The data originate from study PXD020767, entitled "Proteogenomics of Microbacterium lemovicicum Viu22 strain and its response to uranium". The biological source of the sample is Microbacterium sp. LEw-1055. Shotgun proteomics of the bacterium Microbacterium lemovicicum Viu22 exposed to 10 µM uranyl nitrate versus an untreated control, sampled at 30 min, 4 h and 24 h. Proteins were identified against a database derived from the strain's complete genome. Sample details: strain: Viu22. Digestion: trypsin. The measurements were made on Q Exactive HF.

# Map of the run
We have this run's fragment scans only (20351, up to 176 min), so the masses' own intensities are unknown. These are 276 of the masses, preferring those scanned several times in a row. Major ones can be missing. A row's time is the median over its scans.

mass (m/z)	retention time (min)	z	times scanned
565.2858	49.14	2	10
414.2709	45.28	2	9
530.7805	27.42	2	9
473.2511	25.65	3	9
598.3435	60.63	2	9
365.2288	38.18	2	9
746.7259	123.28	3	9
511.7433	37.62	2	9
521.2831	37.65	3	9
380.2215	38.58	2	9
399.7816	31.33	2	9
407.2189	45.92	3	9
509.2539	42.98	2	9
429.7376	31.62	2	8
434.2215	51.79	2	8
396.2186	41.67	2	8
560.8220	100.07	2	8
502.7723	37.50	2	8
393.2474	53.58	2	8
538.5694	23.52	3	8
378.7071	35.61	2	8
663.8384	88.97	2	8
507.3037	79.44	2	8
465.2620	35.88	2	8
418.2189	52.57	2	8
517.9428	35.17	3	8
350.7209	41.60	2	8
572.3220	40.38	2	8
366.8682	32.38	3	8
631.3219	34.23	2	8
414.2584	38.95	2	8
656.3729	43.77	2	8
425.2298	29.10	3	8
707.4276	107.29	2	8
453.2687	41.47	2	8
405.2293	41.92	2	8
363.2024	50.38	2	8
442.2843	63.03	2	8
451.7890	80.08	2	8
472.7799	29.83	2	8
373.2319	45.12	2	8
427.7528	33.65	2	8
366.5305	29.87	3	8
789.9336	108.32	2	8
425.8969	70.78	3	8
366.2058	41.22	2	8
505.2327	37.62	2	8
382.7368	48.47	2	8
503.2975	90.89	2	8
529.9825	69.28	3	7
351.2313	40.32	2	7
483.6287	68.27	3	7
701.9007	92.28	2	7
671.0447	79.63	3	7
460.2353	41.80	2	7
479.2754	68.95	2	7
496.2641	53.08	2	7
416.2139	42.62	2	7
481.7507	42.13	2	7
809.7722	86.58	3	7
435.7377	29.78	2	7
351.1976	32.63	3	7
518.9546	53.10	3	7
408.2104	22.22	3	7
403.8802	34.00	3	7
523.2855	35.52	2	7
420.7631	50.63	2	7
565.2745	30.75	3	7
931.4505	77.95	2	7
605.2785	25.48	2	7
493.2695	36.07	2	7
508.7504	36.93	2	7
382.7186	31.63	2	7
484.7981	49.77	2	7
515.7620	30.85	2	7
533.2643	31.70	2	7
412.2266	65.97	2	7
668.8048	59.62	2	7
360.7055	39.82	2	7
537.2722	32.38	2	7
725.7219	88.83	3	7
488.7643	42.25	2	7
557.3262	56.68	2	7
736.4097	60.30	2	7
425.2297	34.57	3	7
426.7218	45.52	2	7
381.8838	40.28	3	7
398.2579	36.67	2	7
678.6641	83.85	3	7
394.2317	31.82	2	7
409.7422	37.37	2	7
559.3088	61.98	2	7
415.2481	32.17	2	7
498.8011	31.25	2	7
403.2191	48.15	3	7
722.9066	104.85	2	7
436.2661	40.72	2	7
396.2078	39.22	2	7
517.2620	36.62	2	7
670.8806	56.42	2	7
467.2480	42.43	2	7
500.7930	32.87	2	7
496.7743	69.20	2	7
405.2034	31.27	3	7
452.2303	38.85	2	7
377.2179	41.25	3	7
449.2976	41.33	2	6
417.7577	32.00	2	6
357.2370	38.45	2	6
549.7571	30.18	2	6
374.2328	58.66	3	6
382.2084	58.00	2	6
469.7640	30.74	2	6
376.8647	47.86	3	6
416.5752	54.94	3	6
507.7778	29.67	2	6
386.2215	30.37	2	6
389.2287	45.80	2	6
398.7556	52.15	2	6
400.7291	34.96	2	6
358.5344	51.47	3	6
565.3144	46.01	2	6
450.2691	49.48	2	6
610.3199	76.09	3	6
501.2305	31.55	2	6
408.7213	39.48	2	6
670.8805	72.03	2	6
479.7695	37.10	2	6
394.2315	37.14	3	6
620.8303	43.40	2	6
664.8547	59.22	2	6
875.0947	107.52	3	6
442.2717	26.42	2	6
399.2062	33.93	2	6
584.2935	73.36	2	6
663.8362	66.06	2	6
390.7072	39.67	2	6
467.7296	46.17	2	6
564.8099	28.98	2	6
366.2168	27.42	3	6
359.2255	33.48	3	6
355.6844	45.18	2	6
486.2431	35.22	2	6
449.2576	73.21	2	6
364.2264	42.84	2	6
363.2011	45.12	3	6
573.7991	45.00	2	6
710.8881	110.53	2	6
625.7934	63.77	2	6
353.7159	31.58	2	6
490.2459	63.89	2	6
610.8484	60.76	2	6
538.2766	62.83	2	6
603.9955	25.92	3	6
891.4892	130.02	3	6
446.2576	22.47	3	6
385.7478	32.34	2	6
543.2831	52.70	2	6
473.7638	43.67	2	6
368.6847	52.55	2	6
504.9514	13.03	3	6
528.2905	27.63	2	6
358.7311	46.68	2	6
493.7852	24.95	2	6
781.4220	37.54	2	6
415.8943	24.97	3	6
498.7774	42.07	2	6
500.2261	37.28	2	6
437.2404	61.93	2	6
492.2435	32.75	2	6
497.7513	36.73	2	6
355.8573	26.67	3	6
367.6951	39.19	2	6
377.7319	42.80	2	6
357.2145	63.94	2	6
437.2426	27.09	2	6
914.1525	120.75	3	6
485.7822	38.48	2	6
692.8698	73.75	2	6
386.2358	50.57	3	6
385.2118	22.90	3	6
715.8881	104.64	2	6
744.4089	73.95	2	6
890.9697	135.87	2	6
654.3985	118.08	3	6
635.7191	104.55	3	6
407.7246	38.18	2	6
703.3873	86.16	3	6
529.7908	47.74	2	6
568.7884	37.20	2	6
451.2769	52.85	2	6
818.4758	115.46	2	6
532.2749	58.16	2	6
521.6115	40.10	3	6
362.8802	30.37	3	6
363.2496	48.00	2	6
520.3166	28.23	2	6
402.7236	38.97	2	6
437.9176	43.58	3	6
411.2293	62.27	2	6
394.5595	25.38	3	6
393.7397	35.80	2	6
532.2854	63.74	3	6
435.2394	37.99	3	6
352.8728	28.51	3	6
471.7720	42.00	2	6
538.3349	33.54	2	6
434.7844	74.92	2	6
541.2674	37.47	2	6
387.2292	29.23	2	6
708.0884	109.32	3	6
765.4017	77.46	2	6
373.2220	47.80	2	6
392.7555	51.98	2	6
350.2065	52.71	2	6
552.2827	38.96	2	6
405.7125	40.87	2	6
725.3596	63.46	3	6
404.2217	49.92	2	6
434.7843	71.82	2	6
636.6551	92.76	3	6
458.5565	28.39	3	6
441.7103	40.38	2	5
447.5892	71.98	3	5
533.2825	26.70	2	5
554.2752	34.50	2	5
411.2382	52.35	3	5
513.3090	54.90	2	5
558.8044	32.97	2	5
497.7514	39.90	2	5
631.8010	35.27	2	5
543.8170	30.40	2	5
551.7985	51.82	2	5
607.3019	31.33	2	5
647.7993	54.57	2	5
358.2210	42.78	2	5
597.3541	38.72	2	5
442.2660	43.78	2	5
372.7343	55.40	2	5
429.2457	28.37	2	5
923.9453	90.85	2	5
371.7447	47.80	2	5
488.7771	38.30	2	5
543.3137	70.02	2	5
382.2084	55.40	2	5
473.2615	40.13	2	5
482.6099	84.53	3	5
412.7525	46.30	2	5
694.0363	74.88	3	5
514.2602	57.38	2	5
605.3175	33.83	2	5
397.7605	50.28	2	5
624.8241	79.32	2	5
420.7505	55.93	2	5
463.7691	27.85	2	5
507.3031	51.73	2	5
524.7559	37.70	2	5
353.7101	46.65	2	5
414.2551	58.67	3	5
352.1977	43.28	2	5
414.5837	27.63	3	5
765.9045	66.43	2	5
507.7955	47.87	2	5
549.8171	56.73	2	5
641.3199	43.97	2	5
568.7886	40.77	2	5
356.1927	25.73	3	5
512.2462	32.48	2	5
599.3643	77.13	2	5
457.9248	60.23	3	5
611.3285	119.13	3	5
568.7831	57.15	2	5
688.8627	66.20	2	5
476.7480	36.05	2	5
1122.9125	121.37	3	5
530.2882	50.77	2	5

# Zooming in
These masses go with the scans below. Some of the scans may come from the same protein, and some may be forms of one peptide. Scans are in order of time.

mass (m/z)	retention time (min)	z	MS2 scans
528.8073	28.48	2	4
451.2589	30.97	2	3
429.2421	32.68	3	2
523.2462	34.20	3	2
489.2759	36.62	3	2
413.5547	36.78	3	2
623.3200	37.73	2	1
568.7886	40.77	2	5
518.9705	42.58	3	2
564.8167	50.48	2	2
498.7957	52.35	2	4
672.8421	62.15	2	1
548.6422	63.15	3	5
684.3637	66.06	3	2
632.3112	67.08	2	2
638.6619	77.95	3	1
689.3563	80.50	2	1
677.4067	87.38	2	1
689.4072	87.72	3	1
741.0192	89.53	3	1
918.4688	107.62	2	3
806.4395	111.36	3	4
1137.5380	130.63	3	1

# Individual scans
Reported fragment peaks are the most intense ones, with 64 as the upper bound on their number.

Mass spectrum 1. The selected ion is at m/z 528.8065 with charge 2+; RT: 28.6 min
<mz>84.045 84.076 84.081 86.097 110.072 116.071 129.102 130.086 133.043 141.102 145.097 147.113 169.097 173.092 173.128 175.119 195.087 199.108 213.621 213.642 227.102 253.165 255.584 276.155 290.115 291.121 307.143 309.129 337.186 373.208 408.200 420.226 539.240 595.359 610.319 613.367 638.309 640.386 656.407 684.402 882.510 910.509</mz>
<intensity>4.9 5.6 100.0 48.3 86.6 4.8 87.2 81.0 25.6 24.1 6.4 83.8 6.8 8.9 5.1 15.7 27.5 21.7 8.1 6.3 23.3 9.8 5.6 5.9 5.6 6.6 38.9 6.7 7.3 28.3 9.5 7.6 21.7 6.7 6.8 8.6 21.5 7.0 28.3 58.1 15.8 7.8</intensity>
Putative peptide: LRLETAPEK
Est. probability: 99%
Alternative assignments: none
From: Transcription termination factor Rho (rho, A0A4Y4B8I8, Microbacterium maritypicum)
Peak identities: 147.113 -> y1+; 276.155 -> y2+; 373.208 -> y3+; 613.367 -> b5+; 684.402 -> b6+; 129.102 -> y1-H2O+; 130.086 -> y1-NH3+; 213.621 -> y4-H2O++; 253.165 -> b2-NH3+; 595.359 -> b5-H2O+; 656.407 -> a6+; 84.045 -> immonium E-H2O; 84.081 -> immonium K-NH3; 86.097 -> immonium L/I
Probable second peptide in the scan: HGNVMVIC[Carbamidomethyl]K, charge 2, m/z 529.27; its peaks: 195.087 -> b2+; 307.143 -> y2+; 309.129 -> b3+; 408.200 -> b4+; 420.226 -> y3+; 539.240 -> b5+; 638.309 -> b6+

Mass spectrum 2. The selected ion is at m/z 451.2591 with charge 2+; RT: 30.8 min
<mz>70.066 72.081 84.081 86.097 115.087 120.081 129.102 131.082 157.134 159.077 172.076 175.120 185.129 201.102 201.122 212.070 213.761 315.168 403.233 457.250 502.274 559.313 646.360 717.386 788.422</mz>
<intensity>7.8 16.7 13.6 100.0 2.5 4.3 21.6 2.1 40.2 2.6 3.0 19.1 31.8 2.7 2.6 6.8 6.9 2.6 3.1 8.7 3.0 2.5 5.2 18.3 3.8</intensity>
Putative peptide: LAASGVVER
Est. probability: 99%
Alternative assignments: none
From: Homoserine dehydrogenase (NS220_16740, A0A147ETA1, Microbacterium testaceum)
Peak identities: 175.120 -> y1+; 403.233 -> y3+; 559.313 -> y5+; 646.360 -> y6+; 717.386 -> y7+; 788.422 -> y8+; 185.129 -> b2+; 315.168 -> y6-NH3++; 157.134 -> a2+; 131.082 -> int AS-CO; 159.077 -> int AS; 72.081 -> immonium V; 86.097 -> immonium L/I

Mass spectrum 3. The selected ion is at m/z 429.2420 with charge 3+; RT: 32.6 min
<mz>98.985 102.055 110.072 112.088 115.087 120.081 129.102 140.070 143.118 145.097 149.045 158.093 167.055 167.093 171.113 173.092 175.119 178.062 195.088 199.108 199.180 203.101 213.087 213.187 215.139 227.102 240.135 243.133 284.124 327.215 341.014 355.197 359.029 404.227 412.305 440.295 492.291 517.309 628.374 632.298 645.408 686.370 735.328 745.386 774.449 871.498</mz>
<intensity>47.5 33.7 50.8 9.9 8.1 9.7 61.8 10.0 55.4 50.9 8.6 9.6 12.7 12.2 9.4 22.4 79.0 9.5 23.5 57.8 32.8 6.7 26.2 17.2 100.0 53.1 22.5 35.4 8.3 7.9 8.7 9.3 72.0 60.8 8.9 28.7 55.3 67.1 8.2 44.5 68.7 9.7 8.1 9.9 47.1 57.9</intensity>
Putative peptide: LETAPEKLTQR
Est. probability: 99%
Alternative assignments: none
From: Transcription termination factor Rho (rho, A0A4Y4B8I8, Microbacterium maritypicum)
Peak identities: 175.119 -> y1+; 404.227 -> y3+; 517.309 -> y4+; 645.408 -> y5+; 774.449 -> y6+; 871.498 -> y7+; 243.133 -> b2+; 158.093 -> y1-NH3+; 628.374 -> y5-NH3+; 215.139 -> a2+; 355.197 -> int PEK; 102.055 -> immonium E; 112.088 -> immonium R-NH3

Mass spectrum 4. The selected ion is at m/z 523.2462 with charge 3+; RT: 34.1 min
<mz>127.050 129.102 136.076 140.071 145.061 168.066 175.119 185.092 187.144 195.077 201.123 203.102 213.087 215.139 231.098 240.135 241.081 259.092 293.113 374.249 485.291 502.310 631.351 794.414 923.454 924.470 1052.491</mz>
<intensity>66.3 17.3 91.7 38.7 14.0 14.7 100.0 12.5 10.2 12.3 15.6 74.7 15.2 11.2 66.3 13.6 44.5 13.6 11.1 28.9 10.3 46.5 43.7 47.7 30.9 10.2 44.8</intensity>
Putative peptide: GDITEEEYEQAKR
Est. probability: 99%
Alternative assignments: none
Peak identities: 175.119 -> y1+; 374.249 -> y3+; 502.310 -> y4+; 631.351 -> y5+; 794.414 -> y6+; 923.454 -> y7+; 1052.491 -> y8+; 485.291 -> y4-NH3+; 145.061 -> a2+; 187.144 -> int IT-CO; 203.102 -> int TE-CO; 213.087 -> int TE-H2O; 215.139 -> int IT; 231.098 -> int TE; 241.081 -> int EE-H2O; 259.092 -> int EE; 293.113 -> int EY; 136.076 -> immonium Y

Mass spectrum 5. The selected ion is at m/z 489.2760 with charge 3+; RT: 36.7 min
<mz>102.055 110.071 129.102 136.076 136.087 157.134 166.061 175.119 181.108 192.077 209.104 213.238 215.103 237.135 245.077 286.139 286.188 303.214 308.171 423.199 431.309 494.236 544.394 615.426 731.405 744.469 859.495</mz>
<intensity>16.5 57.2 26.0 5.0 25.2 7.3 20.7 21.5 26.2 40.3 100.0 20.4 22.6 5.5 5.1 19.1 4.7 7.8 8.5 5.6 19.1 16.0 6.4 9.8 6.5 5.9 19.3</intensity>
Putative peptide: AHVDAIDEALKRK
Est. probability: 99%
Alternative assignments: none
Peak identities: 303.214 -> y2+; 431.309 -> y3+; 544.394 -> y4+; 615.426 -> y5+; 744.469 -> y6+; 859.495 -> y7+; 209.104 -> b2+; 308.171 -> b3+; 423.199 -> b4+; 494.236 -> b5+; 129.102 -> y1-H2O+; 286.188 -> y2-NH3+; 181.108 -> a2+; 215.103 -> int VD; 237.135 -> int HV; 245.077 -> int DE; 286.139 -> int VDA; 102.055 -> immonium E; 110.071 -> immonium H

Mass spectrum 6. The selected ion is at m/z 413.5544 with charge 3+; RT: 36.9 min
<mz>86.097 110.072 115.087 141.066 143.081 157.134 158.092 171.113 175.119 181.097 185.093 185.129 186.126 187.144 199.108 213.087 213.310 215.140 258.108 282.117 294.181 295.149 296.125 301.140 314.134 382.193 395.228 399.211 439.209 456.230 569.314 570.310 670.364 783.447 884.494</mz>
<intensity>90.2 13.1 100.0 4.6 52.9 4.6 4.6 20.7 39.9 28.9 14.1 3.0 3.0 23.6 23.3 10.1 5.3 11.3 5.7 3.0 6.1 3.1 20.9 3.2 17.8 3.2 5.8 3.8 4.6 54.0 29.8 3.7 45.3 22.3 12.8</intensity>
Putative peptide: AADPTLTIGSHR
Est. probability: 99%
Alternative assignments: none
Peak identities: 175.119 -> y1+; 399.211 -> y3+; 456.230 -> y4+; 569.314 -> y5+; 670.364 -> y6+; 783.447 -> y7+; 884.494 -> y8+; 143.081 -> b2+; 258.108 -> b3+; 158.092 -> y1-NH3+; 295.149 -> y2-NH3+; 439.209 -> y4-NH3+; 115.087 -> a2+; 171.113 -> int IG; 181.097 -> int PT-H2O; 185.093 -> int DP-CO; 187.144 -> int TL-CO; 199.108 -> int PT; 213.087 -> int DP; 215.140 -> int TL; 282.117 -> int GSH; 296.125 -> int DPT-H2O; 314.134 -> int DPT; 86.097 -> immonium L/I; 110.072 -> immonium H

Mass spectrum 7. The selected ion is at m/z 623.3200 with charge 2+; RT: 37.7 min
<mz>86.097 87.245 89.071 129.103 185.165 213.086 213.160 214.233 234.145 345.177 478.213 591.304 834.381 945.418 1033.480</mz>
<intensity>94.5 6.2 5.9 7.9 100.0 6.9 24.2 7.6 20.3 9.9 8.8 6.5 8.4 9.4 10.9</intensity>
Putative peptide: LVAQNELDESK
Est. probability: 99%
Alternative assignments: none
Peak identities: 234.145 -> y2+; 478.213 -> y4+; 591.304 -> y5+; 834.381 -> y7+; 1033.480 -> y9+; 213.160 -> b2+; 129.103 -> y1-H2O+; 345.177 -> y3-H2O+; 945.418 -> y8-NH3+; 185.165 -> a2+; 86.097 -> immonium L/I

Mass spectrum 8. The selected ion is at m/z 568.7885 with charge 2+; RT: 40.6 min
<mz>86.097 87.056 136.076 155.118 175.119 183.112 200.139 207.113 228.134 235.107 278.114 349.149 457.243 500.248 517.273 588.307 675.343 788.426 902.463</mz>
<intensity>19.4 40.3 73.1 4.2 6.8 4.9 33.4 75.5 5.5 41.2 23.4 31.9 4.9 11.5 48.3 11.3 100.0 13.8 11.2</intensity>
Putative peptide: AYNLSAPTSGR
Est. probability: 50%
Alternative assignments: AYNISAPTSGR [50%]
From: a variant or close relative of Transcription termination factor Rho (rho, A0A4Y4B8I8, Microbacterium maritypicum)
Peak identities, assuming the first: 175.119 -> y1+; 517.273 -> y5+; 588.307 -> y6+; 675.343 -> y7+; 788.426 -> y8+; 902.463 -> y9+; 235.107 -> b2+; 349.149 -> b3+; 500.248 -> y5-NH3+; 207.113 -> a2+; 200.139 -> int NL-CO; 228.134 -> int NL; 278.114 -> int YN; 86.097 -> immonium L/I; 87.056 -> immonium N; 136.076 -> immonium Y

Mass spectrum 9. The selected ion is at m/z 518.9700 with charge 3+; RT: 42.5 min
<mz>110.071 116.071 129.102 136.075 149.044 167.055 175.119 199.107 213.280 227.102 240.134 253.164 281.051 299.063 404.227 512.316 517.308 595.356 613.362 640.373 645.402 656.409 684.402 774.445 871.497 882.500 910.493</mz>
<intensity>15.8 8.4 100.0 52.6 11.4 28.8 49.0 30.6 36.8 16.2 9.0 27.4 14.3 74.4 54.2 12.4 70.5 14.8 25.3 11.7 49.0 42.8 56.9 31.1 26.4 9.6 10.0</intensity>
Against scan 3, the neutral mass is about 269.18 Da heavier. The peaks in common include that scan's y1+, y3+, y4+, y5+, y6+ and y7+. Shifted by that mass: scan 3's b2+ to 512.316 (b4+ here).
Putative peptide: LRLETAPEKLTQR
Est. probability: 99%
Alternative assignments: none
From: Transcription termination factor Rho (rho, A0A4Y4B8I8, Microbacterium maritypicum)
Peak identities: 175.119 -> y1+; 404.227 -> y3+; 517.308 -> y4+; 645.402 -> y5+; 774.445 -> y6+; 871.497 -> y7+; 512.316 -> b4+; 613.362 -> b5+; 684.402 -> b6+; 910.493 -> b8+; 253.164 -> b2-NH3+; 595.356 -> b5-H2O+; 656.409 -> a6+; 882.500 -> a8+; 199.107 -> int PE-CO; 227.102 -> int PE

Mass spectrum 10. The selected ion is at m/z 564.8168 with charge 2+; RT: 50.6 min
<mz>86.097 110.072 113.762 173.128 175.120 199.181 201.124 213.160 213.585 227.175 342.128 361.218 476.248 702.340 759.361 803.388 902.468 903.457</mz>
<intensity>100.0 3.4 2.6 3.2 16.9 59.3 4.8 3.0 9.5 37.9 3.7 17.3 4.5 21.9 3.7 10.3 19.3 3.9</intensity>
Putative peptide: IIVTPEDSVR
Est. probability: 99%
Alternative assignments: none
Peak identities: 175.120 -> y1+; 361.218 -> y3+; 476.248 -> y4+; 702.340 -> y6+; 803.388 -> y7+; 902.468 -> y8+; 227.175 -> b2+; 199.181 -> a2+; 173.128 -> int VT-CO; 201.124 -> int VT; 213.160 -> int IV; 342.128 -> int PED; 86.097 -> immonium L/I

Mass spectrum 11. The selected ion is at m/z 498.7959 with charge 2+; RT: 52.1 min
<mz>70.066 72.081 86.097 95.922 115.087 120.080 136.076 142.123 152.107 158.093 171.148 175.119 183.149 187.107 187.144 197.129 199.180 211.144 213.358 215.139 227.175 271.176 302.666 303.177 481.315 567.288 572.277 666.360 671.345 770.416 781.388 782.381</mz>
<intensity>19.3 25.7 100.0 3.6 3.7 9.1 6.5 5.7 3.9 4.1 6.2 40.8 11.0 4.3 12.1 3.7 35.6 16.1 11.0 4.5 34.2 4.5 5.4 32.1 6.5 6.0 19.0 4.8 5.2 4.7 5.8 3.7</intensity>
Putative peptide: LLVVGPDQR
Est. probability: 99%
Alternative assignments: none
Peak identities: 175.119 -> y1+; 303.177 -> y2+; 572.277 -> y5+; 671.345 -> y6+; 770.416 -> y7+; 227.175 -> b2+; 158.093 -> y1-NH3+; 199.180 -> a2+; 70.066 -> immonium P; 72.081 -> immonium V; 86.097 -> immonium L/I

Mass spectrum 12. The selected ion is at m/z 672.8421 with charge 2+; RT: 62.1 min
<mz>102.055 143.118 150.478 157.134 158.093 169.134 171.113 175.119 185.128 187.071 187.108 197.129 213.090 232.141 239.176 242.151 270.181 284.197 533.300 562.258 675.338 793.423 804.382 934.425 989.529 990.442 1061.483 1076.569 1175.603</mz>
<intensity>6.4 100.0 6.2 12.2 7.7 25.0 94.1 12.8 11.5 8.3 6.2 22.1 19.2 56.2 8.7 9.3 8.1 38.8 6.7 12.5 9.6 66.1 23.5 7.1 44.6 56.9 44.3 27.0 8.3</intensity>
Putative peptide: GLLAGEELNTDGR
Est. probability: 99%
Alternative assignments: none
Peak identities: 175.119 -> y1+; 232.141 -> y2+; 562.258 -> y5+; 675.338 -> y6+; 804.382 -> y7+; 990.442 -> y9+; 1061.483 -> y10+; 171.113 -> b2+; 284.197 -> b3+; 158.093 -> y1-NH3+; 143.118 -> a2+; 157.134 -> int LA-CO; 185.128 -> int LA; 187.071 -> int GE; 242.151 -> int LAG; 102.055 -> immonium E
Probable second peptide in the scan: AVVSPVPYSTVAR, charge 2, m/z 673.38; its peaks: 270.181 -> b3+; 533.300 -> y5+; 793.423 -> y7+; 1076.569 -> y10+

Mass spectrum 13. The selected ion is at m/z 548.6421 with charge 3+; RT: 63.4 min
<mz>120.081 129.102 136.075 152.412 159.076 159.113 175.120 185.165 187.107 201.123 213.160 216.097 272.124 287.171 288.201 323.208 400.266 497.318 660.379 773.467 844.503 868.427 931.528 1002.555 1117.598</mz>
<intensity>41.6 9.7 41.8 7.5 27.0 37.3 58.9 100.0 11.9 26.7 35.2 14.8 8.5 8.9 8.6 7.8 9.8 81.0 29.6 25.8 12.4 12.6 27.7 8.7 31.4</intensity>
Putative peptide: VLTGGVDASALYPPKR
Est. probability: 99%
Alternative assignments: none
From: Transcription termination factor Rho (rho, A0A4Y4B8I8, Microbacterium maritypicum)
Peak identities: 175.120 -> y1+; 400.266 -> y3+; 497.318 -> y4+; 660.379 -> y5+; 773.467 -> y6+; 844.503 -> y7+; 931.528 -> y8+; 1117.598 -> y10+; 213.160 -> b2+; 185.165 -> a2+; 159.076 -> int TG; 216.097 -> int TGG; 272.124 -> int GVD; 323.208 -> int PPK; 136.075 -> immonium Y

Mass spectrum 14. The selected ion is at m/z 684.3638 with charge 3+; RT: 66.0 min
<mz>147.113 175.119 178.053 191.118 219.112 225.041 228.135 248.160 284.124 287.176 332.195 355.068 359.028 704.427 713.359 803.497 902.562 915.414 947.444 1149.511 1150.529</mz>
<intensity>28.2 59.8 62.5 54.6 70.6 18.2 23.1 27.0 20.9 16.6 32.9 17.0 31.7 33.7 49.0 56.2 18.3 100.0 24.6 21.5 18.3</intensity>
Putative peptide: SDIRQDAEYAVVKNTLTK
Est. probability: 90%
Alternative assignments: none
Peak identities: 147.113 -> y1+; 248.160 -> y2+; 704.427 -> y6+; 803.497 -> y7+; 902.562 -> y8+; 915.414 -> b8+; 1149.511 -> b10+

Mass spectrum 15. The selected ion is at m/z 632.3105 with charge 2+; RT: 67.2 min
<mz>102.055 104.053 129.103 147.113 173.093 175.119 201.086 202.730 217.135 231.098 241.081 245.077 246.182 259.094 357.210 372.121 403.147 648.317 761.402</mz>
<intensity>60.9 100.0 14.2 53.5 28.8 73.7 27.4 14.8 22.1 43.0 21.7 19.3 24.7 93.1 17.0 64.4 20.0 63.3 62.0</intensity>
Putative peptide: EEMLLSADEVK
Est. probability: 99%
Alternative assignments: none
From: Transcription termination factor Rho (rho, A0A4Y4B8I8, Microbacterium maritypicum)
Peak identities: 147.113 -> y1+; 246.182 -> y2+; 648.317 -> y6+; 761.402 -> y7+; 259.094 -> b2+; 129.103 -> y1-H2O+; 357.210 -> y3-H2O+; 241.081 -> b2-H2O+; 372.121 -> b3-H2O+; 102.055 -> a1+; 231.098 -> a2+; 245.077 -> int DE; 403.147 -> int SADE; 104.053 -> immonium M

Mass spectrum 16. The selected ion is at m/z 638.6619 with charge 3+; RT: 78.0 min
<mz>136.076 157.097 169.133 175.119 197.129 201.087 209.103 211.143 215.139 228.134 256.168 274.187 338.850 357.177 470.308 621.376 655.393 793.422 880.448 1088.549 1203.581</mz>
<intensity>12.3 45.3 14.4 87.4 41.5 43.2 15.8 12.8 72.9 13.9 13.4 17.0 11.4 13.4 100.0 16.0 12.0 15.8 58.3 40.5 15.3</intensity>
Putative peptide: VGVAEIAADAHSGDVYALR
Est. probability: 90%
Alternative assignments: none
Peak identities: 175.119 -> y1+; 621.376 -> y5+; 793.422 -> y7+; 880.448 -> y8+; 1088.549 -> y10+; 1203.581 -> y11+; 157.097 -> b2+; 256.168 -> b3+; 201.087 -> int AE; 209.103 -> int AH; 228.134 -> int GVA; 357.177 -> int GVAE; 136.076 -> immonium Y

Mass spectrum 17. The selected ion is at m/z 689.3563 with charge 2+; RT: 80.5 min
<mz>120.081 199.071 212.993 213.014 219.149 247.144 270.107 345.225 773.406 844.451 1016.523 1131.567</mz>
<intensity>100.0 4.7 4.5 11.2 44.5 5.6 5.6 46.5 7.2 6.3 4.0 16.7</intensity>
Putative peptide: FVDTAAEALDLRG
Est. probability: 90%
Alternative assignments: none
Peak identities: 345.225 -> y3+; 773.406 -> y7+; 844.451 -> y8+; 1016.523 -> y10+; 1131.567 -> y11+; 247.144 -> b2+; 219.149 -> a2+; 120.081 -> immonium F

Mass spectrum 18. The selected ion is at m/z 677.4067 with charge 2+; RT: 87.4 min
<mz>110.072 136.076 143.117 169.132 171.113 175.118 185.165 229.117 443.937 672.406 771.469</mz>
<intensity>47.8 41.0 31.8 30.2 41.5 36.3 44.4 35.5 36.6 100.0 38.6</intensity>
Putative peptide: VAAEVLVPISSIR
Est. probability: 90%
Alternative assignments: none
Peak identities: 175.118 -> y1+; 672.406 -> y6+; 771.469 -> y7+; 171.113 -> b2+; 143.117 -> a2+; 229.117 -> int EV

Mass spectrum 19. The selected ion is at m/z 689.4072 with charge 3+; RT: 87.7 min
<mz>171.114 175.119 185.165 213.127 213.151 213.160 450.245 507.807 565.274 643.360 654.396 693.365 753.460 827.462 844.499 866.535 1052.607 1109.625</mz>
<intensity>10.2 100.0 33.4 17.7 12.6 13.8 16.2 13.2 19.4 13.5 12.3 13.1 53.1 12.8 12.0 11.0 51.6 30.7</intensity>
Putative peptide: VIRDGIVLADGLAIESLRR
Est. probability: 90%
Alternative assignments: none
Peak identities: 175.119 -> y1+; 844.499 -> y7+; 507.807 -> y9++; 213.160 -> b2+; 654.396 -> b6+; 753.460 -> b7+; 866.535 -> b8+; 1052.607 -> b10+; 1109.625 -> b11+; 643.360 -> y5-NH3+; 827.462 -> y7-NH3+; 185.165 -> a2+; 171.114 -> int GI

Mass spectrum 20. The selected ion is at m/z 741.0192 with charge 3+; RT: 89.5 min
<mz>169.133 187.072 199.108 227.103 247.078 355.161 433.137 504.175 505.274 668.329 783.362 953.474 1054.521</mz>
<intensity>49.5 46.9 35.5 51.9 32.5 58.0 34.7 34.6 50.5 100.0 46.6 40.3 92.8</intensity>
Putative peptide: ADMDALPVPEQTGLDYASTAR
Est. probability: 90%
Alternative assignments: none
Peak identities: 505.274 -> y5+; 668.329 -> y6+; 783.362 -> y7+; 953.474 -> y9+; 1054.521 -> y10+; 187.072 -> b2+; 433.137 -> b4+; 504.175 -> b5+; 199.108 -> int PE-CO; 227.103 -> int PE; 355.161 -> int PEQ

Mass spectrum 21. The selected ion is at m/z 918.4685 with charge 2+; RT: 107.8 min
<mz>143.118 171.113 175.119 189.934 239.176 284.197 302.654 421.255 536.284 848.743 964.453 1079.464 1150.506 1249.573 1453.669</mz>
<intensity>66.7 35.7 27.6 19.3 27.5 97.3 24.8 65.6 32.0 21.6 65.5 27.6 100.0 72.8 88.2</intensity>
Putative peptide: GILVGFVADQNADDVFR
Est. probability: 99%
Alternative assignments: none
Peak identities: 175.119 -> y1+; 421.255 -> y3+; 536.284 -> y4+; 964.453 -> y8+; 1079.464 -> y9+; 1150.506 -> y10+; 1249.573 -> y11+; 1453.669 -> y13+; 171.113 -> b2+; 284.197 -> b3+; 143.118 -> a2+

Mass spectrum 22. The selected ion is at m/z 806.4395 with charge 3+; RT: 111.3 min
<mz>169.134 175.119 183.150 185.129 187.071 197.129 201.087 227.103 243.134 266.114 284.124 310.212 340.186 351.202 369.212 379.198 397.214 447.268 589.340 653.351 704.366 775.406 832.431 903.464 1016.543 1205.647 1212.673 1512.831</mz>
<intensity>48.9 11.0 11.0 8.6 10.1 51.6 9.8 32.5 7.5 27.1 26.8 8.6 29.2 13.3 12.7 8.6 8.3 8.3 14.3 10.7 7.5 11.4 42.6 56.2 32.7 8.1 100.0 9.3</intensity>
Putative peptide: EGPLGPELLAEVPVIAGADAASGKR
Est. probability: 99%
Alternative assignments: none
Peak identities: 175.119 -> y1+; 447.268 -> y4+; 589.340 -> y6+; 704.366 -> y7+; 775.406 -> y8+; 832.431 -> y9+; 903.464 -> y10+; 1016.543 -> y11+; 1212.673 -> y13+; 187.071 -> b2+; 284.124 -> b3+; 397.214 -> b4+; 1205.647 -> b12+; 266.114 -> b3-H2O+; 379.198 -> b4-H2O+; 369.212 -> a4+; 169.134 -> int VP-CO; 185.129 -> int LA; 197.129 -> int VP; 201.087 -> int AE; 227.103 -> int PE; 243.134 -> int EL; 310.212 -> int PVI; 340.186 -> int PEL; 653.351 -> int PELLAE

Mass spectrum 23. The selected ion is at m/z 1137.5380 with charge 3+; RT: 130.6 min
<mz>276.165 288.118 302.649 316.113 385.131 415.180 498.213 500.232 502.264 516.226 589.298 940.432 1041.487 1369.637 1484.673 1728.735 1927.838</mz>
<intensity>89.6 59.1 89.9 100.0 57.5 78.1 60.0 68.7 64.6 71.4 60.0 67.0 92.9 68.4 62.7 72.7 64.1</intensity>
Putative peptide: LDADTLAAIDEALGDVVEDDAEKTYSTSPETR
Est. probability: 90%
Alternative assignments: none
Peak identities: 276.165 -> y2+; 502.264 -> y4+; 589.298 -> y5+; 940.432 -> y8+; 1041.487 -> y9+; 1369.637 -> y12+; 1484.673 -> y13+; 1728.735 -> y15+; 415.180 -> b4+; 516.226 -> b5+; 498.213 -> b5-H2O+; 288.118 -> int ADT; 316.113 -> int DEA

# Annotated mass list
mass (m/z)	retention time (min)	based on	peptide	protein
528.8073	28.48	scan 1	LRLETAPEK	rho
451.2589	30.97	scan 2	LAASGVVER	Homoserine dehydrogenase (A0A147ETA1)
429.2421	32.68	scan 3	LETAPEKLTQR	rho
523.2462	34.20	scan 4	GDITEEEYEQAKR	-
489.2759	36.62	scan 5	AHVDAIDEALKRK	-
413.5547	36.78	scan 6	AADPTLTIGSHR	-
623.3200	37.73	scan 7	LVAQNELDESK	-
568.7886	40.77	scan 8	AYNLSAPTSGR (I or L uncertain)	a variant or close relative of rho
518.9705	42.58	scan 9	LRLETAPEKLTQR	rho
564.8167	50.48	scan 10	IIVTPEDSVR	-
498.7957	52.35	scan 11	LLVVGPDQR	-
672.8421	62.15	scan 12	GLLAGEELNTDGR	-
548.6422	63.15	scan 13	VLTGGVDASALYPPKR	rho
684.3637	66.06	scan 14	SDIRQDAEYAVVKNTLTK	-
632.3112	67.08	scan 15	EEMLLSADEVK	rho
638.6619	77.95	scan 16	VGVAEIAADAHSGDVYALR	-
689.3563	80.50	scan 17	FVDTAAEALDLRG	-
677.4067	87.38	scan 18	VAAEVLVPISSIR	-
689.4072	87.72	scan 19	VIRDGIVLADGLAIESLRR	-
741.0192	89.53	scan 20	ADMDALPVPEQTGLDYASTAR	-
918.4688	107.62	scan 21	GILVGFVADQNADDVFR	-
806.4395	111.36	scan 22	EGPLGPELLAEVPVIAGADAASGKR	-
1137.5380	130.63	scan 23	LDADTLAAIDEALGDVVEDDAEKTYSTSPETR	-

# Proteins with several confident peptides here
- Scans 1, 3, 8, 9, 13 and 15: 6 peptides of Transcription termination factor Rho (rho, A0A4Y4B8I8, Microbacterium maritypicum) or of its close relatives.